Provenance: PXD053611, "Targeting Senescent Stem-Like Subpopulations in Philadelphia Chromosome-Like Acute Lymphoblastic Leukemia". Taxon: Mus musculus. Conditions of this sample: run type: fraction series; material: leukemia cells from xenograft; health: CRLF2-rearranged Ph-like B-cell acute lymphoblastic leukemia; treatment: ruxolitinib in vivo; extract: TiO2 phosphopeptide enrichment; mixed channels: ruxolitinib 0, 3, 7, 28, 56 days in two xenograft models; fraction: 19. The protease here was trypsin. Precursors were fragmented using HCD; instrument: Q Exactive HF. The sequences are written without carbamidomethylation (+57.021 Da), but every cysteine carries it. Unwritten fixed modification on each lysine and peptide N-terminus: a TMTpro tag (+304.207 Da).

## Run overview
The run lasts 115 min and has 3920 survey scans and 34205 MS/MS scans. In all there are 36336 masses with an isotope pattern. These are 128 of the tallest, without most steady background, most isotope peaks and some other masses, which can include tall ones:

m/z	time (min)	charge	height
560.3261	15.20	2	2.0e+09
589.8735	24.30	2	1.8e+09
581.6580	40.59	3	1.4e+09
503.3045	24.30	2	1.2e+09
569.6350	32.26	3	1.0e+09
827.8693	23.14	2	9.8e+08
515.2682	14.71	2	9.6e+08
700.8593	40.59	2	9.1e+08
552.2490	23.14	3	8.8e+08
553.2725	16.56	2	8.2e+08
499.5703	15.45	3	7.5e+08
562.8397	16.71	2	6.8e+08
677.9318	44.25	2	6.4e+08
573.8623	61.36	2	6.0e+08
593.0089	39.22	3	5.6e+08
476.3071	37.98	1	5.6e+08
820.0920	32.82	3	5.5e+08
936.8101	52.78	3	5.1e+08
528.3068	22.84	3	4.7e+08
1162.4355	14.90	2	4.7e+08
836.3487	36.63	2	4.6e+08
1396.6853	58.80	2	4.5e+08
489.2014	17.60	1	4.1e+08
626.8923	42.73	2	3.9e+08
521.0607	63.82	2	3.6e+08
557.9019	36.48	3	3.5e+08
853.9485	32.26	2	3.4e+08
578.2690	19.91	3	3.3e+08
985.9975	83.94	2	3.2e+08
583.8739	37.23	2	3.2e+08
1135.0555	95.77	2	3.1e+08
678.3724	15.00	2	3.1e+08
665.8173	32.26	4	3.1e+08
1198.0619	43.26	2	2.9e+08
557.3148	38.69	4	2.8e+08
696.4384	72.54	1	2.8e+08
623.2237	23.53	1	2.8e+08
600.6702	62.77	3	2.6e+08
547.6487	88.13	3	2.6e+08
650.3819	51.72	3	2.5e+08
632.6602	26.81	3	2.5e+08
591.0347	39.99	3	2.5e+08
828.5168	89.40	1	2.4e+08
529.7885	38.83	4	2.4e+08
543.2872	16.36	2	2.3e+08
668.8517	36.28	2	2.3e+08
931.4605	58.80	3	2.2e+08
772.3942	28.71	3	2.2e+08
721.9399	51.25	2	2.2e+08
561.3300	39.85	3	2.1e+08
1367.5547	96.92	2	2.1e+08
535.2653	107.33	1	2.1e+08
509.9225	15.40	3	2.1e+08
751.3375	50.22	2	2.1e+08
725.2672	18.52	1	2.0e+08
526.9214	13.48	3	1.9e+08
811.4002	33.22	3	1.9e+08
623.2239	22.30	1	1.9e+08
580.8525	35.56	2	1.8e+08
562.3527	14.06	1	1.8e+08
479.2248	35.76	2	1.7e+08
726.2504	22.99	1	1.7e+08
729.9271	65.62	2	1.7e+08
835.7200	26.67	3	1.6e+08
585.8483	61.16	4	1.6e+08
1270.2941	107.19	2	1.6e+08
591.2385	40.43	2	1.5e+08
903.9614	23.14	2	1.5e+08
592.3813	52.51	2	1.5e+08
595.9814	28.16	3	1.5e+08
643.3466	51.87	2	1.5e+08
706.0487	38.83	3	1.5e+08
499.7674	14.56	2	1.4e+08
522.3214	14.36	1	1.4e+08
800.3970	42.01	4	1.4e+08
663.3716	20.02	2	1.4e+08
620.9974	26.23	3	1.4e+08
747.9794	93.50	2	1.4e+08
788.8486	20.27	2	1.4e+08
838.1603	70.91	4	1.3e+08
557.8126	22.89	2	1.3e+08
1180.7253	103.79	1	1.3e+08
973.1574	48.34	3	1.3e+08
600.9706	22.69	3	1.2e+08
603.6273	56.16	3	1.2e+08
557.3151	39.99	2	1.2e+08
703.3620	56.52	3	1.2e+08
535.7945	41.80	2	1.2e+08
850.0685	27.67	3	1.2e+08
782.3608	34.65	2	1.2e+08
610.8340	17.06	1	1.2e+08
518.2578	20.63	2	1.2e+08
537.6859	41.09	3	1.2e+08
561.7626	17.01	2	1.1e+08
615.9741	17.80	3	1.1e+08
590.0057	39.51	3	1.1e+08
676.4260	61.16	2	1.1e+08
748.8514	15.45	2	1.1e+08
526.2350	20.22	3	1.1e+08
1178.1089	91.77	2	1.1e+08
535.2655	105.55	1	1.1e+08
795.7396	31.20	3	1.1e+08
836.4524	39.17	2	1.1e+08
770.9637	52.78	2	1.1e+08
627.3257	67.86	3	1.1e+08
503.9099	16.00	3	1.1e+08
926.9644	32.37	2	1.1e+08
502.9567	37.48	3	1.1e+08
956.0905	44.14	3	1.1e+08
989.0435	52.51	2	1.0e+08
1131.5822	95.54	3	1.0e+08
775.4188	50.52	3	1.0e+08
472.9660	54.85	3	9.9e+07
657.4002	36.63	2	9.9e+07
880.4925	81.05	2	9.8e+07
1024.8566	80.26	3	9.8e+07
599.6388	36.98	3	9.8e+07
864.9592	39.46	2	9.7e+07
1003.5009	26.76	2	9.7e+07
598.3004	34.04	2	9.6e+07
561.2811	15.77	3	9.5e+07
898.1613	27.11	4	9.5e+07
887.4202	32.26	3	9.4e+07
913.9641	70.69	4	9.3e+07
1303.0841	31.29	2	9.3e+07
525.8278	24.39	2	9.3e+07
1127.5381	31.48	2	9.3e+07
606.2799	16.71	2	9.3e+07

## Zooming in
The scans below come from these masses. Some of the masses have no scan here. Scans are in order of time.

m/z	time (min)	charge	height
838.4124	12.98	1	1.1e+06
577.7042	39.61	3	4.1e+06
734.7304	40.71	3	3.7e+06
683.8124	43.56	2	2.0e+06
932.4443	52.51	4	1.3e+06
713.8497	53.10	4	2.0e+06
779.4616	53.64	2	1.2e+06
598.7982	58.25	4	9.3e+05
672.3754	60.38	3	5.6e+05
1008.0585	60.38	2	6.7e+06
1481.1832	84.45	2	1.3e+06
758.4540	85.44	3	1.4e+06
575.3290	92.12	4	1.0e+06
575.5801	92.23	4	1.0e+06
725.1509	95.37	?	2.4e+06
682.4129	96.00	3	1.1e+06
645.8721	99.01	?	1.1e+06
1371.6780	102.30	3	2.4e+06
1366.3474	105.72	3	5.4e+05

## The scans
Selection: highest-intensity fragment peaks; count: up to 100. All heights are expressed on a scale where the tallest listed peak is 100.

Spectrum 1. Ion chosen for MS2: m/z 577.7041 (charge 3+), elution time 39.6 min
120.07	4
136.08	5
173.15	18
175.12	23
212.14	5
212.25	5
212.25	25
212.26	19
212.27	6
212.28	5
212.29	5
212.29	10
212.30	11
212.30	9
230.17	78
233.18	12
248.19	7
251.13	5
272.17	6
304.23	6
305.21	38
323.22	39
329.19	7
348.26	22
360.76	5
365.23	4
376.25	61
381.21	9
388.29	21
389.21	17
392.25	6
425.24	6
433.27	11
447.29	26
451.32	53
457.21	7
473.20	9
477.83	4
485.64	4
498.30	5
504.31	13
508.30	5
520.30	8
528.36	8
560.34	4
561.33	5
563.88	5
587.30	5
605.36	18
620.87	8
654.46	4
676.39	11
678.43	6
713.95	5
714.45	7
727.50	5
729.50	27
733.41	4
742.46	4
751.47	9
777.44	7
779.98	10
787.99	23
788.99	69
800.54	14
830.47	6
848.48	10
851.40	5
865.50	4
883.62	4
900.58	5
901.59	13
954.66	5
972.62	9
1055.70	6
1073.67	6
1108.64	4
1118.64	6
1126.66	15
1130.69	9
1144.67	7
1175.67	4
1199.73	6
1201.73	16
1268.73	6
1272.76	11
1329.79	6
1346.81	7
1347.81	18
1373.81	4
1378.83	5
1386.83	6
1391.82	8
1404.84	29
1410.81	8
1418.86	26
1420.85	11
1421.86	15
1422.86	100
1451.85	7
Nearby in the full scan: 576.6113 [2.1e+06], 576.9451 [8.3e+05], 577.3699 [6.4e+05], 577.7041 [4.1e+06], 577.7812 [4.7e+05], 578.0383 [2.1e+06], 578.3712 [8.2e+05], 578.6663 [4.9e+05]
Proposed peptides:
- AAGTATAKK - very high, 99%
Peak identities: 376.25 is b1 | 451.32 is y1 | 305.21 is intact tag | 447.29 is b2 | 348.26 is a1 | 605.36 is b4 | 504.31 is b3 | 676.39 is b5 | 848.48 is b7 | 528.36 is y4(2+) | 777.44 is b6 | 1055.70 is y4 | 830.47 is b7-H2O | 678.43 is y8(2+) | 954.66 is y3 | 563.88 is y5(2+) | 883.62 is y2 | 477.83 is y3(2+)

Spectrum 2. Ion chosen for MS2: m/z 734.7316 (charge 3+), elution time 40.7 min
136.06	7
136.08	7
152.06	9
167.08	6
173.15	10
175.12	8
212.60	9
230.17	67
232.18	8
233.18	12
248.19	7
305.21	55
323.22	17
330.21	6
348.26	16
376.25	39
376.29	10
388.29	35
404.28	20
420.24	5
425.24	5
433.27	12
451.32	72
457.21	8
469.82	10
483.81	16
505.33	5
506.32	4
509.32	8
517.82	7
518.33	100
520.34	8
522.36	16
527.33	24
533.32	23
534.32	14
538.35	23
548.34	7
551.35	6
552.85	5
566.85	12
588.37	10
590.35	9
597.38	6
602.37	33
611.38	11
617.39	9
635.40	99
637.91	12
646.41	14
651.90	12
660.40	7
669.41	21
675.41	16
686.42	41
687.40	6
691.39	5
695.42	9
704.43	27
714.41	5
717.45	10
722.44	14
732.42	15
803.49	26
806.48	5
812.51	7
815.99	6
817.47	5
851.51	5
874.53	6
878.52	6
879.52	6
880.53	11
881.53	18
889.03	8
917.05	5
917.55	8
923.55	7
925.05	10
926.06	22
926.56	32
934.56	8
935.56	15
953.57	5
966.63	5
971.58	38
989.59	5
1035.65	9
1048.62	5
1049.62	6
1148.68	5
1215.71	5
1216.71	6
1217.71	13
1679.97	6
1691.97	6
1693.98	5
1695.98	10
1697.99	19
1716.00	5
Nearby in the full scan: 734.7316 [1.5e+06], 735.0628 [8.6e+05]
Proposed peptides:
- AGTKS(ph)PAVS(ph)PSK - very high, 99%
Peak identities: 518.33 is b5-H3PO4(2+) | 635.40 is y3 | 451.32 is y1 | 305.21 is intact tag | 376.25 is b1 | 971.58 is y7-H3PO4 | 602.37 is b7-H3PO4(2+) | 704.43 is y4-H3PO4 | 803.49 is y5-H3PO4 | 538.35 is y2 | 348.26 is a1 | 483.81 is b4(2+) | 534.32 is b3 | 433.27 is b2 | 651.90 is b8-H3PO4(2+) | 566.85 is b6-H3PO4(2+) | 617.39 is y3-H2O | 1035.65 is b5-H3PO4 | 520.34 is y2-H2O | 874.53 is y6-H3PO4 | 966.63 is b4 | 506.32 is a3

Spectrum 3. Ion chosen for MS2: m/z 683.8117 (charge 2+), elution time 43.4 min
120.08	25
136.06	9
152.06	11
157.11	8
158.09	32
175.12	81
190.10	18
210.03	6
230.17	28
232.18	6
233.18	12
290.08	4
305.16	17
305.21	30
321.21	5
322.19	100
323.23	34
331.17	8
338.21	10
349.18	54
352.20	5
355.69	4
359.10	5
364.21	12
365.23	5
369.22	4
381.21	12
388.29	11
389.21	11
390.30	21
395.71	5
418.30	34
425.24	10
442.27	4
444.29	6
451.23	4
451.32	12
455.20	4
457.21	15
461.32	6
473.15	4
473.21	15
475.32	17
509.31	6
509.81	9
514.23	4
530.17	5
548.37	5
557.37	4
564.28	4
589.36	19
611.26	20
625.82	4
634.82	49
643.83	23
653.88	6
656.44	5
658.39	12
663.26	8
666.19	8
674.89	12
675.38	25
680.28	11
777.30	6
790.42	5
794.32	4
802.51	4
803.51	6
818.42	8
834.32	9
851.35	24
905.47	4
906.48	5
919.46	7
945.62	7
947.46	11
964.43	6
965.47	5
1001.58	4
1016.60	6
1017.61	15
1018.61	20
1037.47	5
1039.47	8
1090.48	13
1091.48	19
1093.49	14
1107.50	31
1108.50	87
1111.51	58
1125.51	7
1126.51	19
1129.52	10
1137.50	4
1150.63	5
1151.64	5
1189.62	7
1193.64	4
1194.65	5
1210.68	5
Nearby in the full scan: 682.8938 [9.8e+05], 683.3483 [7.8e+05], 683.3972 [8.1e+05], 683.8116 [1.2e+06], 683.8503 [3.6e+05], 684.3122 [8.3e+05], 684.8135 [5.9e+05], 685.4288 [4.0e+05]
Proposed peptides:
- LGNS(ph)CEFR - high, 95%
Peak identities: 322.19 is y2 | 175.12 is y1 | 634.82 is prec-H3PO4(2+) | 418.30 is b1 | 158.09 is y1-NH3 | 305.21 is intact tag | 120.08 is Imm-F | 851.35 is y7-H3PO4 | 390.30 is a1 | 611.26 is y4 | 589.36 is b3 | 305.16 is y2-NH3 | 475.32 is b2 | 658.39 is b4-H3PO4 | 947.46 is b6-H3PO4 | 680.28 is y5-H3PO4 | 818.42 is b5-H3PO4 | 157.11 is y1-H2O | 451.23 is y3 | 794.32 is y6-H3PO4

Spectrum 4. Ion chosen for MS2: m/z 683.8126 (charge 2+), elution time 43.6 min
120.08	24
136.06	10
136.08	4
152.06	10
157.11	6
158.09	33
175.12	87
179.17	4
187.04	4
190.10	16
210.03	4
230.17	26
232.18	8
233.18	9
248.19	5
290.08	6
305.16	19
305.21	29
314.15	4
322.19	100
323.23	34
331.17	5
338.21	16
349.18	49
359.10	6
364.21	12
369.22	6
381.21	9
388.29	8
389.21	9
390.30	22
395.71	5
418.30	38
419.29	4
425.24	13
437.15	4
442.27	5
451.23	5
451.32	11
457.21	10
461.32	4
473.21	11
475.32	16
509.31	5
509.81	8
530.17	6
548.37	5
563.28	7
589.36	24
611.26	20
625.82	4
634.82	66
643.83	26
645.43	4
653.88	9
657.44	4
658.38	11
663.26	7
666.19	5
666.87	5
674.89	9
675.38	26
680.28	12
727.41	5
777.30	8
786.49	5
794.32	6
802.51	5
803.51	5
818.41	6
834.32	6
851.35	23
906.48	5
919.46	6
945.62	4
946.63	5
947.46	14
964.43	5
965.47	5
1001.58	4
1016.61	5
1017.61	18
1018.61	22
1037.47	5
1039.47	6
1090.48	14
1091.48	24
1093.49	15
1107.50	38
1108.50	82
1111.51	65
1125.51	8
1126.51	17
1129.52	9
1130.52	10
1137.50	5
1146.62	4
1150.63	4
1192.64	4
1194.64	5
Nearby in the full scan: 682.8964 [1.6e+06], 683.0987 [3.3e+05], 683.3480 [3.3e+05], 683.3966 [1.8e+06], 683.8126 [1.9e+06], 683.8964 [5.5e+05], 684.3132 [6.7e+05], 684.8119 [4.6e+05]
Same precursor as scan 3 and at about the same time. The peaks in common include scan 3's b1, b2, b3, y1, y2, y3 and y4.
Proposed peptides:
- LGNS(ph)CEFR - high, 95%
Peak identities: 322.19 is y2 | 175.12 is y1 | 634.82 is prec-H3PO4(2+) | 418.30 is b1 | 158.09 is y1-NH3 | 305.21 is intact tag | 120.08 is Imm-F | 589.36 is b3 | 851.35 is y7-H3PO4 | 390.30 is a1 | 611.26 is y4 | 305.16 is y2-NH3 | 475.32 is b2 | 947.46 is b6-H3PO4 | 680.28 is y5-H3PO4 | 658.38 is b4-H3PO4 | 157.11 is y1-H2O | 794.32 is y6-H3PO4 | 818.41 is b5-H3PO4 | 451.23 is y3 | 437.15 is internal-CEF
Another precursor seems to contribute: RLVEVDSSR (2+), giving 349.18 is y3 | 563.28 is y5 | 802.51 is b4 | 1016.61 is b6

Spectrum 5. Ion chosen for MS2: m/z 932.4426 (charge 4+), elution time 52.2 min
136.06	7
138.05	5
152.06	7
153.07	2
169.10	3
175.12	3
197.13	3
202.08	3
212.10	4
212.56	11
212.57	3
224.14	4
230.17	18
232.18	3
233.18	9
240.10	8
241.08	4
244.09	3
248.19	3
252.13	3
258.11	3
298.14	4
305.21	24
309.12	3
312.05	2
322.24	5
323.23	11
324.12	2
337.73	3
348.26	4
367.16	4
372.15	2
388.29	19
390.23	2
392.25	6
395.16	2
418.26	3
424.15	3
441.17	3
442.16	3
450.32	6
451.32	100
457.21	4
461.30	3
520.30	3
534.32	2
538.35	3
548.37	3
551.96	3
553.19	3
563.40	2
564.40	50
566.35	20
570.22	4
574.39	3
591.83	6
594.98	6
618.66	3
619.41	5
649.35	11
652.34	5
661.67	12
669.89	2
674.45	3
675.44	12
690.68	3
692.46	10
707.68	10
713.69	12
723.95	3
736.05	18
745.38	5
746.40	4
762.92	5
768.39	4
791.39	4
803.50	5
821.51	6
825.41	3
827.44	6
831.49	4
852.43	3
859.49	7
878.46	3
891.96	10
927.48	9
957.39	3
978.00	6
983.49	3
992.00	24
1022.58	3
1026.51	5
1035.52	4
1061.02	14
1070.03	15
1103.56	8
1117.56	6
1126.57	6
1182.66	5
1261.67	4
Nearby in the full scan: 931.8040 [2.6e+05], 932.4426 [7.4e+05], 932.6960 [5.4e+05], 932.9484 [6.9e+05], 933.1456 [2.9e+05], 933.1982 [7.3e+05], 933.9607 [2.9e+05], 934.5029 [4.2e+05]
Proposed peptides:
- SKNEDRGEEEAESS(ph)IS(ph)STSNEQLK - very low, 20%
- SKNEDRGEEEAESS(ph)ISS(ph)TSNEQLK - very low, 20%
- SKNEDRGEEEAESS(ph)ISST(ph)SNEQLK - very low, 15%
- SKNEDRGEEEAES(ph)SIS(ph)STSNEQLK - very low, 10%
- something else - very low, 35%
Peak identities for the leading candidate: 451.32 is y1 | 564.40 is y2 | 992.00 is b12(2+) | 305.21 is intact tag | 1070.03 is b14-H3PO4(2+) | 661.67 is b12(3+) | 675.44 is y3-NH3 | 692.46 is y3 | 891.96 is b10(2+) | 927.48 is b11(2+) | 240.10 is internal-EQ-H2O | 1126.57 is b15-H3PO4(2+) | 591.83 is b5(2+) | 821.51 is y4 | 594.98 is b10(3+) | 392.25 is b1 | 827.44 is b9(2+) | 762.92 is b8(2+) | 803.50 is y4-H2O | 1182.66 is b5 | 1026.51 is b13-H2O(2+) | 1035.52 is b13(2+) | 244.09 is internal-NE | 1022.58 is y6 | 674.45 is y3-H2O | 983.49 is b12-NH3(2+) | 690.68 is b13(3+) | 551.96 is b9(3+) | 258.11 is internal-EQ | 618.66 is b11(3+) | 202.08 is internal-SN | 372.15 is internal-NEQ | 669.89 is b6(2+) | 534.32 is b4(2+)

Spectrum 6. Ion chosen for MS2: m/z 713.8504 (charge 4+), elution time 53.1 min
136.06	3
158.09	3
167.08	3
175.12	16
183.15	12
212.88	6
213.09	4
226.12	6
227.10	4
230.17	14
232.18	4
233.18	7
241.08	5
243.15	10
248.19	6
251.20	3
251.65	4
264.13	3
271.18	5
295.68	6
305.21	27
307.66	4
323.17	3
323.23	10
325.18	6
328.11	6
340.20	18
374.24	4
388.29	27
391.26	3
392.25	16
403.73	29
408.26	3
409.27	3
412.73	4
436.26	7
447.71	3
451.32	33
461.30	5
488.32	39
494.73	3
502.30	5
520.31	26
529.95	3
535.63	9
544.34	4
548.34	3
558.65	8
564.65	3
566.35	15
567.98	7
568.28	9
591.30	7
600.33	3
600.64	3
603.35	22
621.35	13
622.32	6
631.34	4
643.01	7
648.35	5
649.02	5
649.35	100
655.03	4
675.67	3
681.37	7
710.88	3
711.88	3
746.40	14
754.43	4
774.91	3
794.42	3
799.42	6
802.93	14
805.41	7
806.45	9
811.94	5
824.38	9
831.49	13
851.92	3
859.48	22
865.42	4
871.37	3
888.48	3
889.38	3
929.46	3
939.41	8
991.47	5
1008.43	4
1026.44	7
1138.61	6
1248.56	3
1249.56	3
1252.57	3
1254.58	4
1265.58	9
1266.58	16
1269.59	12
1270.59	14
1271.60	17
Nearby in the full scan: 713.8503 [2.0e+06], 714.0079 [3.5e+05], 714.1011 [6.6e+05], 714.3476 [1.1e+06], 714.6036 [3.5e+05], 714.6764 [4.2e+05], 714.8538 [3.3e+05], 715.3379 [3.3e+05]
Proposed peptides:
- SQESICENIN(deam)S(ph)NGENLAKR - very low, 15%
- SQESICENINS(ph)N(deam)GENLAKR - very low, 10%
- SQESICEN(deam)INS(ph)NGENLAKR - very low, 5%
- something else - moderate, 70%
Peak identities for the leading candidate: 649.35 is b3 | 305.21 is intact tag | 520.31 is b2 | 603.35 is y8(2+) | 392.25 is b1 | 175.12 is y1 | 621.35 is a3 | 502.30 is b2-H2O | 631.34 is b3-H2O | 158.09 is y1-NH3 | 1252.57 is b8

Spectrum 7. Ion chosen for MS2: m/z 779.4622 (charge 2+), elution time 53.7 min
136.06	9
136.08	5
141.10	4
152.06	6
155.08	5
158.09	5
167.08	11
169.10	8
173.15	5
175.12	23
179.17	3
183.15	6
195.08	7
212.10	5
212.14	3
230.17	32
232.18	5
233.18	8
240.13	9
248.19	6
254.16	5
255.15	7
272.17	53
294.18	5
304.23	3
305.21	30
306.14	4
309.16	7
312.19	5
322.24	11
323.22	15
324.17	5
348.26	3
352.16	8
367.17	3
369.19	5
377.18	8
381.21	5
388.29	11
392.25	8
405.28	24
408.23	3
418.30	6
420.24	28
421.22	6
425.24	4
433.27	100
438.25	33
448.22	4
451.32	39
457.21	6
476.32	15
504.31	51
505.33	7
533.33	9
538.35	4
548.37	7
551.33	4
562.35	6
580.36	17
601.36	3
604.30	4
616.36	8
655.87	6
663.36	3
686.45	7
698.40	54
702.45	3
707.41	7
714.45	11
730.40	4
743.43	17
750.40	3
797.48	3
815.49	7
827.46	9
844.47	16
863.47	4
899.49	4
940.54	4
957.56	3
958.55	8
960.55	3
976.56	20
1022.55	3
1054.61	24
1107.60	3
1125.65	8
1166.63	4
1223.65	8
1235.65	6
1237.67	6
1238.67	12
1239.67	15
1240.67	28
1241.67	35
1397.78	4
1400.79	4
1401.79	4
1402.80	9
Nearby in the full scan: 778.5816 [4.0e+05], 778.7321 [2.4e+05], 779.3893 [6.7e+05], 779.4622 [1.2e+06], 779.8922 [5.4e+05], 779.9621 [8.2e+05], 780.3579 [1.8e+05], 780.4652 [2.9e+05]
Proposed peptides:
- QAPLTYEK - very high, 99%
Peak identities: 433.27 is b1 | 504.31 is b2 | 451.32 is y1 | 305.21 is intact tag | 1054.61 is y6 | 405.28 is a1 | 580.36 is y2 | 743.43 is y3 | 844.47 is y4 | 476.32 is a2 | 714.45 is b4 | 1125.65 is y7 | 815.49 is b5 | 686.45 is a4 | 562.35 is y2-H2O | 136.08 is Imm-Y | 294.18 is internal-PLT-H2O | 312.19 is internal-PLT | 604.30 is internal-PLTYE | 1107.60 is b7 | 797.48 is b5-H2O | 960.55 is b6-H2O | 601.36 is b3 | 957.56 is y5

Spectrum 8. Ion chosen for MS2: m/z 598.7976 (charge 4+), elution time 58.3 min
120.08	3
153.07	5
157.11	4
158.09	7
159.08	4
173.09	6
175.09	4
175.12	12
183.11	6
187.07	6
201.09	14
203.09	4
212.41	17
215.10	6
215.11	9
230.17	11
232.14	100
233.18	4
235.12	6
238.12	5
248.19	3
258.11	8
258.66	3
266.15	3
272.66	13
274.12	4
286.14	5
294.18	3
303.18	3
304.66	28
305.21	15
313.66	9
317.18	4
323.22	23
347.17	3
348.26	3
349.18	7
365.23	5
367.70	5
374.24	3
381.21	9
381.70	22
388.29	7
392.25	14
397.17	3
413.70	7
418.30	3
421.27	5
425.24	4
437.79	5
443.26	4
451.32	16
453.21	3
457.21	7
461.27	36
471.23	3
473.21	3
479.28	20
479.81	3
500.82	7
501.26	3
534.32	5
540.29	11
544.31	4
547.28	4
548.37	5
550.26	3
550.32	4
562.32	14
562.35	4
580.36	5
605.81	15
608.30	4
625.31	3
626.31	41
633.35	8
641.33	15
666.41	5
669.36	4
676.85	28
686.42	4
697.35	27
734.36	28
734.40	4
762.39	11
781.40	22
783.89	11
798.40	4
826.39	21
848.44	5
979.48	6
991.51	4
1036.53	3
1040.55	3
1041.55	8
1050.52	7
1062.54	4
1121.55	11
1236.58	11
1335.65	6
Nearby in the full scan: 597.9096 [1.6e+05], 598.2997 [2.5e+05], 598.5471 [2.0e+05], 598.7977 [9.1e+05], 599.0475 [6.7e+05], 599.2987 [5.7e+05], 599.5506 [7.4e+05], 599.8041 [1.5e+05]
Proposed peptides:
- SSM(ox)AEVDAAMAARPHSIDGR - very high, 99%
Peak identities: 232.14 is y2 | 626.31 is b3 | 461.27 is b2-H2O | 734.36 is y14(2+) | 676.85 is y13(2+) | 697.35 is b4 | 781.40 is y7 | 826.39 is b5 | 479.28 is b2 | 305.21 is intact tag | 641.33 is y12(2+) | 605.81 is y11(2+) | 562.32 is b3-CH4SO | 201.09 is internal-AE | 392.25 is b1 | 175.12 is y1 | 783.89 is y15(2+) | 762.39 is b5-CH4SO | 540.29 is y10(2+) | 215.11 is y2-NH3 | 633.35 is b4-CH4SO | 258.11 is internal-DAA | 158.09 is y1-NH3 | 187.07 is internal-DA | 235.12 is internal-PH | 1335.65 is y13-NH3 | 215.10 is internal-VD | 173.09 is internal-AE-CO | 286.14 is internal-VDA | 159.08 is internal-DA-CO | 157.11 is y1-H2O | 608.30 is b3-H2O | 991.51 is y9-NH3 | 274.12 is internal-AAM | 1062.54 is y10-NH3 | 175.09 is internal-AM-CO | 547.28 is y5 | 669.36 is a4 | 203.09 is internal-AM | 798.40 is a5 | 453.21 is internal-HSID | 550.26 is internal-PHSID | 347.17 is y3

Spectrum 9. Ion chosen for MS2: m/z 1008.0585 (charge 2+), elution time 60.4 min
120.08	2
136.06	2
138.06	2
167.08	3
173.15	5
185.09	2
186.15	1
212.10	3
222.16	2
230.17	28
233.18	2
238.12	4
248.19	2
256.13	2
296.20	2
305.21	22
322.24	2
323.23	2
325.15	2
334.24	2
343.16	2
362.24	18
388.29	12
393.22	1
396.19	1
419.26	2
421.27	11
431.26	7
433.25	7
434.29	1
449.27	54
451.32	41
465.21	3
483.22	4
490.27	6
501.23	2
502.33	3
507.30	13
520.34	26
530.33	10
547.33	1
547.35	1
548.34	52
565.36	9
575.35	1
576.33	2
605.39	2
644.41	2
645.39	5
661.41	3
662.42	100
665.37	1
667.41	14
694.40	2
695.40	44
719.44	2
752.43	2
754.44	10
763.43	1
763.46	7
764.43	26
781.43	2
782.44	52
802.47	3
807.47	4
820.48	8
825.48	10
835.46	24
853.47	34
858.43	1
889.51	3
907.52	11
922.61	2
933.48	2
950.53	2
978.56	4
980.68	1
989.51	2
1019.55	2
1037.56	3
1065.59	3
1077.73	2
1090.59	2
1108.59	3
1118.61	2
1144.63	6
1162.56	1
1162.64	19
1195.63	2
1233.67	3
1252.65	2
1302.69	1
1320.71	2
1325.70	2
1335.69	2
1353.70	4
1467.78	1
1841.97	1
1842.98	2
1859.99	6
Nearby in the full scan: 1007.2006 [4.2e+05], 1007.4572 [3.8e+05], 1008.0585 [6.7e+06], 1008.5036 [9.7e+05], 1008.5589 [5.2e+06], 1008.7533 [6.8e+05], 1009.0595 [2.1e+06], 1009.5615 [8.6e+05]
Proposed peptides:
- GSVFSAPSASGTPNK - very high, 99%
Peak identities: 662.42 is y3 | 449.27 is b2 | 548.34 is b3 | 782.44 is b5 | 695.40 is b4 | 451.32 is y1 | 853.47 is b6 | 764.43 is b5-H2O | 520.34 is a3 | 835.46 is b6-H2O | 305.21 is intact tag | 1162.64 is y9 | 362.24 is b1 | 667.41 is a4 | 421.27 is a2 | 907.52 is y6 | 825.48 is a6 | 754.44 is a5 | 530.33 is b3-H2O | 565.36 is y2 | 820.48 is y5 | 431.26 is b2-H2O | 763.46 is y4 | 1144.63 is y9-H2O | 645.39 is y3-NH3 | 978.56 is y7 | 1353.70 is b12 | 238.12 is internal-SAP-H2O | 1065.59 is y8 | 1037.56 is b8 | 1108.59 is b9 | 889.51 is y6-H2O | 167.08 is internal-PS-H2O | 802.47 is y5-H2O | 212.10 is internal-PN | 1233.67 is y10 | 1090.59 is b9-H2O | 1320.71 is y11 | 120.08 is Imm-F | 501.23 is internal-PSASGT | 1019.55 is b8-H2O | 334.24 is a1 | 644.41 is y3-H2O | 343.16 is internal-SAPS | 1195.63 is b10 | 185.09 is internal-PS | 1335.69 is b12-H2O | 256.13 is internal-SAP | 1252.65 is b11 | 950.53 is b7 | 1325.70 is a12 | 1302.69 is y11-H2O | 1467.78 is y12 | 547.35 is y2-H2O | 434.29 is y1-NH3

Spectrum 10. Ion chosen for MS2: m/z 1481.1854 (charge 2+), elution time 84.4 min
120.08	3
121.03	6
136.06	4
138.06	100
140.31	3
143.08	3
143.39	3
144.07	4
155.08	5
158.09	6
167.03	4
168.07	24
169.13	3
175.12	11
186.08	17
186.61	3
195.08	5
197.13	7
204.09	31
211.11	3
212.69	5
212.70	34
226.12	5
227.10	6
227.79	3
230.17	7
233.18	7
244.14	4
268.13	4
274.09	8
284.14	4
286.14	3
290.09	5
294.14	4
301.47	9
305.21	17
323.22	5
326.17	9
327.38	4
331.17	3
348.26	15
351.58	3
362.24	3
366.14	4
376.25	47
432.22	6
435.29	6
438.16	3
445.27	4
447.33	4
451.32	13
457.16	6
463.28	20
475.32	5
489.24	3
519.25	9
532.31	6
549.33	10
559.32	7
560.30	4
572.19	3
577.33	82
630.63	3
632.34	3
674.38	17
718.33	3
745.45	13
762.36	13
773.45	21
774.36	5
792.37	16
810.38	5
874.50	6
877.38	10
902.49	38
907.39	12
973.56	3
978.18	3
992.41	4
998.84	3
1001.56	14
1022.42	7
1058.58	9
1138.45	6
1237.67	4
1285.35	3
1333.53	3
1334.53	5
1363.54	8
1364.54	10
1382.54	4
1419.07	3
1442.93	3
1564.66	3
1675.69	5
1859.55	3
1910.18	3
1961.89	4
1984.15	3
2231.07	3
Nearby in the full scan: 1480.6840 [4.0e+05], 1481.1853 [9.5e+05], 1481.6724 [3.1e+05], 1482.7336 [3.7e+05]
Proposed peptides:
- ASNPVEVGIQVTPEDDDCLSTSS(ph)R at M+1 - high, 85%
- ASNPVEVGIQVTPEDDDCLSTS(ph)SR at M+1 - very low, 15%
Peak identities for the leading candidate: 577.33 is b3 | 376.25 is b1 | 902.49 is b6 | 773.45 is b5 | 463.28 is b2 | 674.38 is b4 | 305.21 is intact tag | 792.37 is y7-H3PO4 | 348.26 is a1 | 1001.56 is b7 | 745.45 is a5 | 907.39 is y8-H3PO4 | 175.12 is y1 | 1364.54 is y12-H3PO4+i | 549.33 is a3 | 1058.58 is b8 | 326.17 is internal-PVE | 519.25 is y5-H3PO4 | 1363.54 is y12-H3PO4 | 1022.42 is y9-H3PO4 | 559.32 is b3-H2O | 197.13 is internal-PV | 874.50 is a6 | 435.29 is a2 | 432.22 is y4-H3PO4 | 158.09 is y1-NH3 | 227.10 is internal-PE | 457.16 is internal-PEDD | 560.30 is b3-NH3 | 445.27 is b2-H2O | 244.14 is y2-H3PO4 | 268.13 is internal-EVG-H2O | 169.13 is internal-PV-CO | 632.34 is y6-H3PO4 | 331.17 is y3-H3PO4 | 572.19 is internal-PEDDD | 973.56 is a7 | 286.14 is internal-EVG

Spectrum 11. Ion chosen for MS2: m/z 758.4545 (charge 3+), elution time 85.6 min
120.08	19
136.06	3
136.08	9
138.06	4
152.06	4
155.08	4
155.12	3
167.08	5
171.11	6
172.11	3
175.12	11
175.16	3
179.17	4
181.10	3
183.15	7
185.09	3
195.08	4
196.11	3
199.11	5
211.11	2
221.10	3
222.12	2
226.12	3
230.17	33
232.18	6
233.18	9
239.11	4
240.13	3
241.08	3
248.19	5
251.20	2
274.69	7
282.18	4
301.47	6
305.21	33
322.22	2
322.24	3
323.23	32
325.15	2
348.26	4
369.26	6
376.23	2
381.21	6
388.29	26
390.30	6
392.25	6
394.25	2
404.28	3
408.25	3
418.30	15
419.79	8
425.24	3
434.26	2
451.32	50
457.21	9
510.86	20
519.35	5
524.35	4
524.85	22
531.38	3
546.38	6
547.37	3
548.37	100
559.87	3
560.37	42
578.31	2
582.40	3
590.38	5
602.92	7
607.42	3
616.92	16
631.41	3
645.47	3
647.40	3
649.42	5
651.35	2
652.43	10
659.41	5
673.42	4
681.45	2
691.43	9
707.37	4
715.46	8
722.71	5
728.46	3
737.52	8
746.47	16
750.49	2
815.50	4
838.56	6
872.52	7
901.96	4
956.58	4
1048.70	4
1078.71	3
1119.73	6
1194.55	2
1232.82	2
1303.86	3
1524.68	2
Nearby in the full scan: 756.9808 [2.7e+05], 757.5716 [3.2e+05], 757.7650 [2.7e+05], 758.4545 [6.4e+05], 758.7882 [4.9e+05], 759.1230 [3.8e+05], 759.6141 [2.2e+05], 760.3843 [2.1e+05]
Proposed peptides:
- KAPLTLAGS(ph)PTPK - very high, 99%
Peak identities: 548.37 is y2 | 451.32 is y1 | 560.37 is b5(2+) | 305.21 is intact tag | 616.92 is b6(2+) | 746.47 is y4 | 652.43 is b7(2+) | 715.46 is b9-H3PO4(2+) | 737.52 is b1 | 274.69 is y2(2+) | 872.52 is y6-H3PO4 | 1119.73 is b5 | 369.26 is b1(2+) | 649.42 is y3 | 815.50 is y5-H3PO4 | 282.18 is internal-APL | 631.41 is y3-H2O | 1303.86 is b7 | 728.46 is y4-H2O | 408.25 is y5-H3PO4(2+) | 1232.82 is b6

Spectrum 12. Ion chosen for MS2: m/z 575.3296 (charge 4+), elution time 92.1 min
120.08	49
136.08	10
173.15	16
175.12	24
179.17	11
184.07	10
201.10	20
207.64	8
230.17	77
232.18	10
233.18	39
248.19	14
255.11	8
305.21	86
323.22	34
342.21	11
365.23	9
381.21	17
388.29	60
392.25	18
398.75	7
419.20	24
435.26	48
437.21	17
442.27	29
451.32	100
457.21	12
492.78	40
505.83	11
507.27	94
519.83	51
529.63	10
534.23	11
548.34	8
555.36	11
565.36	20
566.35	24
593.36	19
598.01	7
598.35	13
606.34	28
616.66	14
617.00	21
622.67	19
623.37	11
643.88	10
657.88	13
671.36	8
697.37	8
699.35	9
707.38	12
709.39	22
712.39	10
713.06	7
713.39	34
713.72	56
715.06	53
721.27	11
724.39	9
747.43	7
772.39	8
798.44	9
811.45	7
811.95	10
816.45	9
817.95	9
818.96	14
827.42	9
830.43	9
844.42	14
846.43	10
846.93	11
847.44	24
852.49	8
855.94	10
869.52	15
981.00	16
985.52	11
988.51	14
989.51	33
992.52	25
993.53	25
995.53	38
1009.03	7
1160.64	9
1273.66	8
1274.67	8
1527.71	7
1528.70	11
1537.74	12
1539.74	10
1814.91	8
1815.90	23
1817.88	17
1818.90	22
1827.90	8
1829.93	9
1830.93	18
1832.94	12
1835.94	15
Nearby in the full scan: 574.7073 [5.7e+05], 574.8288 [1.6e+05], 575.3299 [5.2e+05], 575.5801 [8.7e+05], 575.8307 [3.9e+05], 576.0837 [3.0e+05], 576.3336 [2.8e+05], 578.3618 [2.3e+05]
Proposed peptides:
- SDVKFEDRFDK - very high, 98%
Peak identities: 451.32 is y1 | 507.27 is b2 | 305.21 is intact tag | 519.83 is b4(2+) | 120.08 is Imm-F | 435.26 is y4(2+) | 492.78 is y5(2+) | 606.34 is b3 | 419.20 is internal-DRF | 566.35 is y2 | 617.00 is b10(3+)+i | 593.36 is b5(2+) | 392.25 is b1 | 869.52 is y4 | 616.66 is b10(3+) | 598.35 is y9(3+)+i | 657.88 is b6(2+) | 534.23 is internal-DRFD | 548.34 is y2-H2O | 852.49 is y4-NH3 | 598.01 is y9(3+)

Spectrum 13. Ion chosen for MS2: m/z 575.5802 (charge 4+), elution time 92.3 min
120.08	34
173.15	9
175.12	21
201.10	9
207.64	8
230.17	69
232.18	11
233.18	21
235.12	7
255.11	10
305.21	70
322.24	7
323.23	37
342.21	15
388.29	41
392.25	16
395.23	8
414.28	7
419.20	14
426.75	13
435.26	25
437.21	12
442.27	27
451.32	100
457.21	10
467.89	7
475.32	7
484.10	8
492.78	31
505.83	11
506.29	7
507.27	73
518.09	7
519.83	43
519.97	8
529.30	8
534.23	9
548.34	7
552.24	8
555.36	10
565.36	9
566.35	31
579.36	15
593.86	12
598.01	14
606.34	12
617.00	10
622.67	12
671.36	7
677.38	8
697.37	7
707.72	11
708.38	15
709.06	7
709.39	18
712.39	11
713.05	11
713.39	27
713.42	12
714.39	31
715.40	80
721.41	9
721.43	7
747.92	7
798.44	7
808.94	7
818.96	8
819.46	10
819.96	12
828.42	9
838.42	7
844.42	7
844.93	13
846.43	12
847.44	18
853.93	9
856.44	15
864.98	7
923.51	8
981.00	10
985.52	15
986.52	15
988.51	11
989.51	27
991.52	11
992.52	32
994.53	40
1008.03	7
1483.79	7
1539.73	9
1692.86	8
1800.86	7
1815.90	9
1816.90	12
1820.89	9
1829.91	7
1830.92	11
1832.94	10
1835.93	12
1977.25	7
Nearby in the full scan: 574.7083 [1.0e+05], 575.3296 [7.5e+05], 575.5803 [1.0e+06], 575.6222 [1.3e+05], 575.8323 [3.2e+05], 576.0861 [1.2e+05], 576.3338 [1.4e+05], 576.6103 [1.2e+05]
Proposed peptides:
- SDVKFEDRFDK at M+1 - very high, 99%
Peak identities: 451.32 is y1 | 715.40 is b7(2+) | 507.27 is b2 | 305.21 is intact tag | 519.83 is b4(2+) | 120.08 is Imm-F | 492.78 is y5(2+) | 566.35 is y2 | 435.26 is y4(2+) | 392.25 is b1 | 598.01 is y9(3+) | 419.20 is internal-DRF | 426.75 is y4-NH3(2+) | 713.42 is y3 | 606.34 is b3 | 534.23 is internal-DRFD | 529.30 is b8(3+) | 548.34 is y2-H2O

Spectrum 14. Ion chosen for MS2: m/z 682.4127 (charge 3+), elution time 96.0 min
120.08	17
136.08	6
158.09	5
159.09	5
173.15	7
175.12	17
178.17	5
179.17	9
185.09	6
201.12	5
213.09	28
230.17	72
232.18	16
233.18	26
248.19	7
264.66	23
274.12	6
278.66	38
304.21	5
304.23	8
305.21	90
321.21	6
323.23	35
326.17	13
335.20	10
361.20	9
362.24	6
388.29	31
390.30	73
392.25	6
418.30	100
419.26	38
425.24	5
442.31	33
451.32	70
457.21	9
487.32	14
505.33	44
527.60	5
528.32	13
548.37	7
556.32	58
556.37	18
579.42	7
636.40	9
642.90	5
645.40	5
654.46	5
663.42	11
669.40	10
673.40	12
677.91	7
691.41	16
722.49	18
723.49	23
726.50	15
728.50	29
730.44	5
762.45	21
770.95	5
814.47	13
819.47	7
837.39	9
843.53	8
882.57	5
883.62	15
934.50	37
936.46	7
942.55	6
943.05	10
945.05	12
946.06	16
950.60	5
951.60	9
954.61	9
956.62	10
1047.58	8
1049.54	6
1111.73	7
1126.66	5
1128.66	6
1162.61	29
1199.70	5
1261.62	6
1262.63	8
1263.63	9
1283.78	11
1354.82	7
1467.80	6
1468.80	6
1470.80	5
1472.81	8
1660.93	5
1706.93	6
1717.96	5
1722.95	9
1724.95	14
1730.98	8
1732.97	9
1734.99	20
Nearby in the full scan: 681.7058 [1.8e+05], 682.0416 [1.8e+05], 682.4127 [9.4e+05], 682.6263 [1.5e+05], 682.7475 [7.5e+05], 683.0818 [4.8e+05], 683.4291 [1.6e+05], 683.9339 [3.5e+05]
Proposed peptides:
- VTWAGDLDKK - very high, 99%
Peak identities: 305.21 is intact tag | 451.32 is y1 | 505.33 is b2 | 934.50 is b6 | 442.31 is y2(2+) | 1162.61 is b8 | 762.45 is b4 | 556.37 is y4(2+) | 691.41 is b3 | 883.62 is y2 | 487.32 is b2-H2O | 673.40 is b3-H2O | 1283.78 is y6 | 663.42 is a3 | 669.40 is y7-NH3(2+) | 1047.58 is b7 | 677.91 is y7(2+) | 819.47 is b5 | 1354.82 is y7 | 1111.73 is y4 | 770.95 is y8(2+) | 159.09 is Imm-W

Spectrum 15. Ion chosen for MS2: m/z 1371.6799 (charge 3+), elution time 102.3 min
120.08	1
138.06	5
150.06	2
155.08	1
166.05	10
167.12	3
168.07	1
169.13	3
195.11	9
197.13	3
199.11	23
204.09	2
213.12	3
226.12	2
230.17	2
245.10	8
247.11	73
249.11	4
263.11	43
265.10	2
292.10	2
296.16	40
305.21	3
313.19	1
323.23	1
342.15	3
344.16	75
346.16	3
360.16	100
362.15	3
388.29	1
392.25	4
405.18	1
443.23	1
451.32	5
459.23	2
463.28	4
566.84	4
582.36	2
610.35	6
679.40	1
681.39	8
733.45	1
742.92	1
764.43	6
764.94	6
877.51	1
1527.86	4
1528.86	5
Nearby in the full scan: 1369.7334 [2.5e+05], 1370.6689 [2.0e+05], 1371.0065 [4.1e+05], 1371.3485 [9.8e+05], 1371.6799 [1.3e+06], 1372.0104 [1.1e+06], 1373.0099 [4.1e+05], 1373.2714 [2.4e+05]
Proposed peptides:
- SAFAPVVRPQTS(ph)PPPTCTSTNGNSLQAISGMIVPPM(ox) at M+2 - moderate, 70%
- SAFAPVVRPQT(ph)SPPPTCTSTNGNSLQAISGMIVPPM(ox) at M+2 - very low, 10%
- something else - very low, 20%
Peak identities for the leading candidate: 360.16 is y3 | 263.11 is y2 | 296.16 is y3-CH4SO | 199.11 is y2-CH4SO | 166.05 is y1 | 245.10 is y2-H2O | 681.39 is b4 | 764.94 is b12-H3PO4(2+)+i | 764.43 is b12-H3PO4(2+) | 610.35 is b3 | 1528.86 is b12-H3PO4+i | 1527.86 is b12-H3PO4 | 463.28 is b2 | 392.25 is b1 | 566.84 is b8(2+) | 342.15 is y3-H2O | 305.21 is intact tag | 459.23 is y4 | 582.36 is a3 | 120.08 is Imm-F | 679.40 is b10(2+) | 877.51 is b6 | 313.19 is internal-LQA

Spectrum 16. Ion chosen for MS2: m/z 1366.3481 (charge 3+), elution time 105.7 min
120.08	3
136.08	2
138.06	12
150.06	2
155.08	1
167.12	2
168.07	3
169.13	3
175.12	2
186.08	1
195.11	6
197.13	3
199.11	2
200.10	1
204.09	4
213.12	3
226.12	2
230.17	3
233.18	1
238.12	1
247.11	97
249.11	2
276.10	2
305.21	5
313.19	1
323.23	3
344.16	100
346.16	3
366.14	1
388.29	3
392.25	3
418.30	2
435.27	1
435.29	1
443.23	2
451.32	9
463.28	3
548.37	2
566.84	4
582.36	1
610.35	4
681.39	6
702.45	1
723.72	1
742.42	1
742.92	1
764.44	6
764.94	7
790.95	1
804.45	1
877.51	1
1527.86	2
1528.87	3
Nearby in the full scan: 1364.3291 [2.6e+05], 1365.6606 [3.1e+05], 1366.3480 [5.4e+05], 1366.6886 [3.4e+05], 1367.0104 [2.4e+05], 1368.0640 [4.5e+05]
Proposed peptides:
- SAFAPVVRPQTS(ph)PPPTCTSTNGNSLQAISGMIVPPM at M+2 - moderate, 65%
- SAFAPVVRPQT(ph)SPPPTCTSTNGNSLQAISGMIVPPM at M+2 - very low, 10%
- something else - very low, 25%
Peak identities for the leading candidate: 344.16 is y3 | 247.11 is y2 | 764.94 is b12-H3PO4(2+)+i | 764.44 is b12-H3PO4(2+) | 681.39 is b4 | 195.11 is internal-PP | 305.21 is intact tag | 566.84 is b8(2+) | 610.35 is b3 | 197.13 is internal-PV | 169.13 is internal-PV-CO | 463.28 is b2 | 1528.87 is b12-H3PO4+i | 120.08 is Imm-F | 392.25 is b1 | 167.12 is internal-PP-CO | 1527.86 is b12-H3PO4 | 443.23 is y4 | 276.10 is internal-SGM | 226.12 is internal-PQ | 150.06 is y1 | 199.11 is internal-PT | 877.51 is b6 | 435.29 is a2 | 582.36 is a3 | 313.19 is internal-LQA | 200.10 is internal-QA

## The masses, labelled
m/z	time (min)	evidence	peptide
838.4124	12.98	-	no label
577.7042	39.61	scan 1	AAGTATAKK
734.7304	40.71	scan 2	AGTKS(ph)PAVS(ph)PSK
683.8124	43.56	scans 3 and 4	LGNS(ph)CEFR
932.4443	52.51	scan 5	SKNEDRGEEEAESS(ph)IS(ph)STSNEQLK (only a guess)
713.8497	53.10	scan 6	SQESICENIN(deam)S(ph)NGENLAKR (only a guess)
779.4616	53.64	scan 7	QAPLTYEK
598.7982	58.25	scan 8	SSM(ox)AEVDAAMAARPHSIDGR
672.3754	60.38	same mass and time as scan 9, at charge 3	GSVFSAPSASGTPNK
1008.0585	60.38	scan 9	GSVFSAPSASGTPNK
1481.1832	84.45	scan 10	ASNPVEVGIQVTPEDDDCLSTSS(ph)R at M+1 (site uncertain)
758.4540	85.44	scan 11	KAPLTLAGS(ph)PTPK
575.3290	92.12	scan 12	SDVKFEDRFDK
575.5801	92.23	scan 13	SDVKFEDRFDK at M+1
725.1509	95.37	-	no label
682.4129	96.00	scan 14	VTWAGDLDKK
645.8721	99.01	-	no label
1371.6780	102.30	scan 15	SAFAPVVRPQTS(ph)PPPTCTSTNGNSLQAISGMIVPPM(ox) at M+2 (uncertain)
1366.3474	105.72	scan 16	SAFAPVVRPQTS(ph)PPPTCTSTNGNSLQAISGMIVPPM at M+2 (uncertain)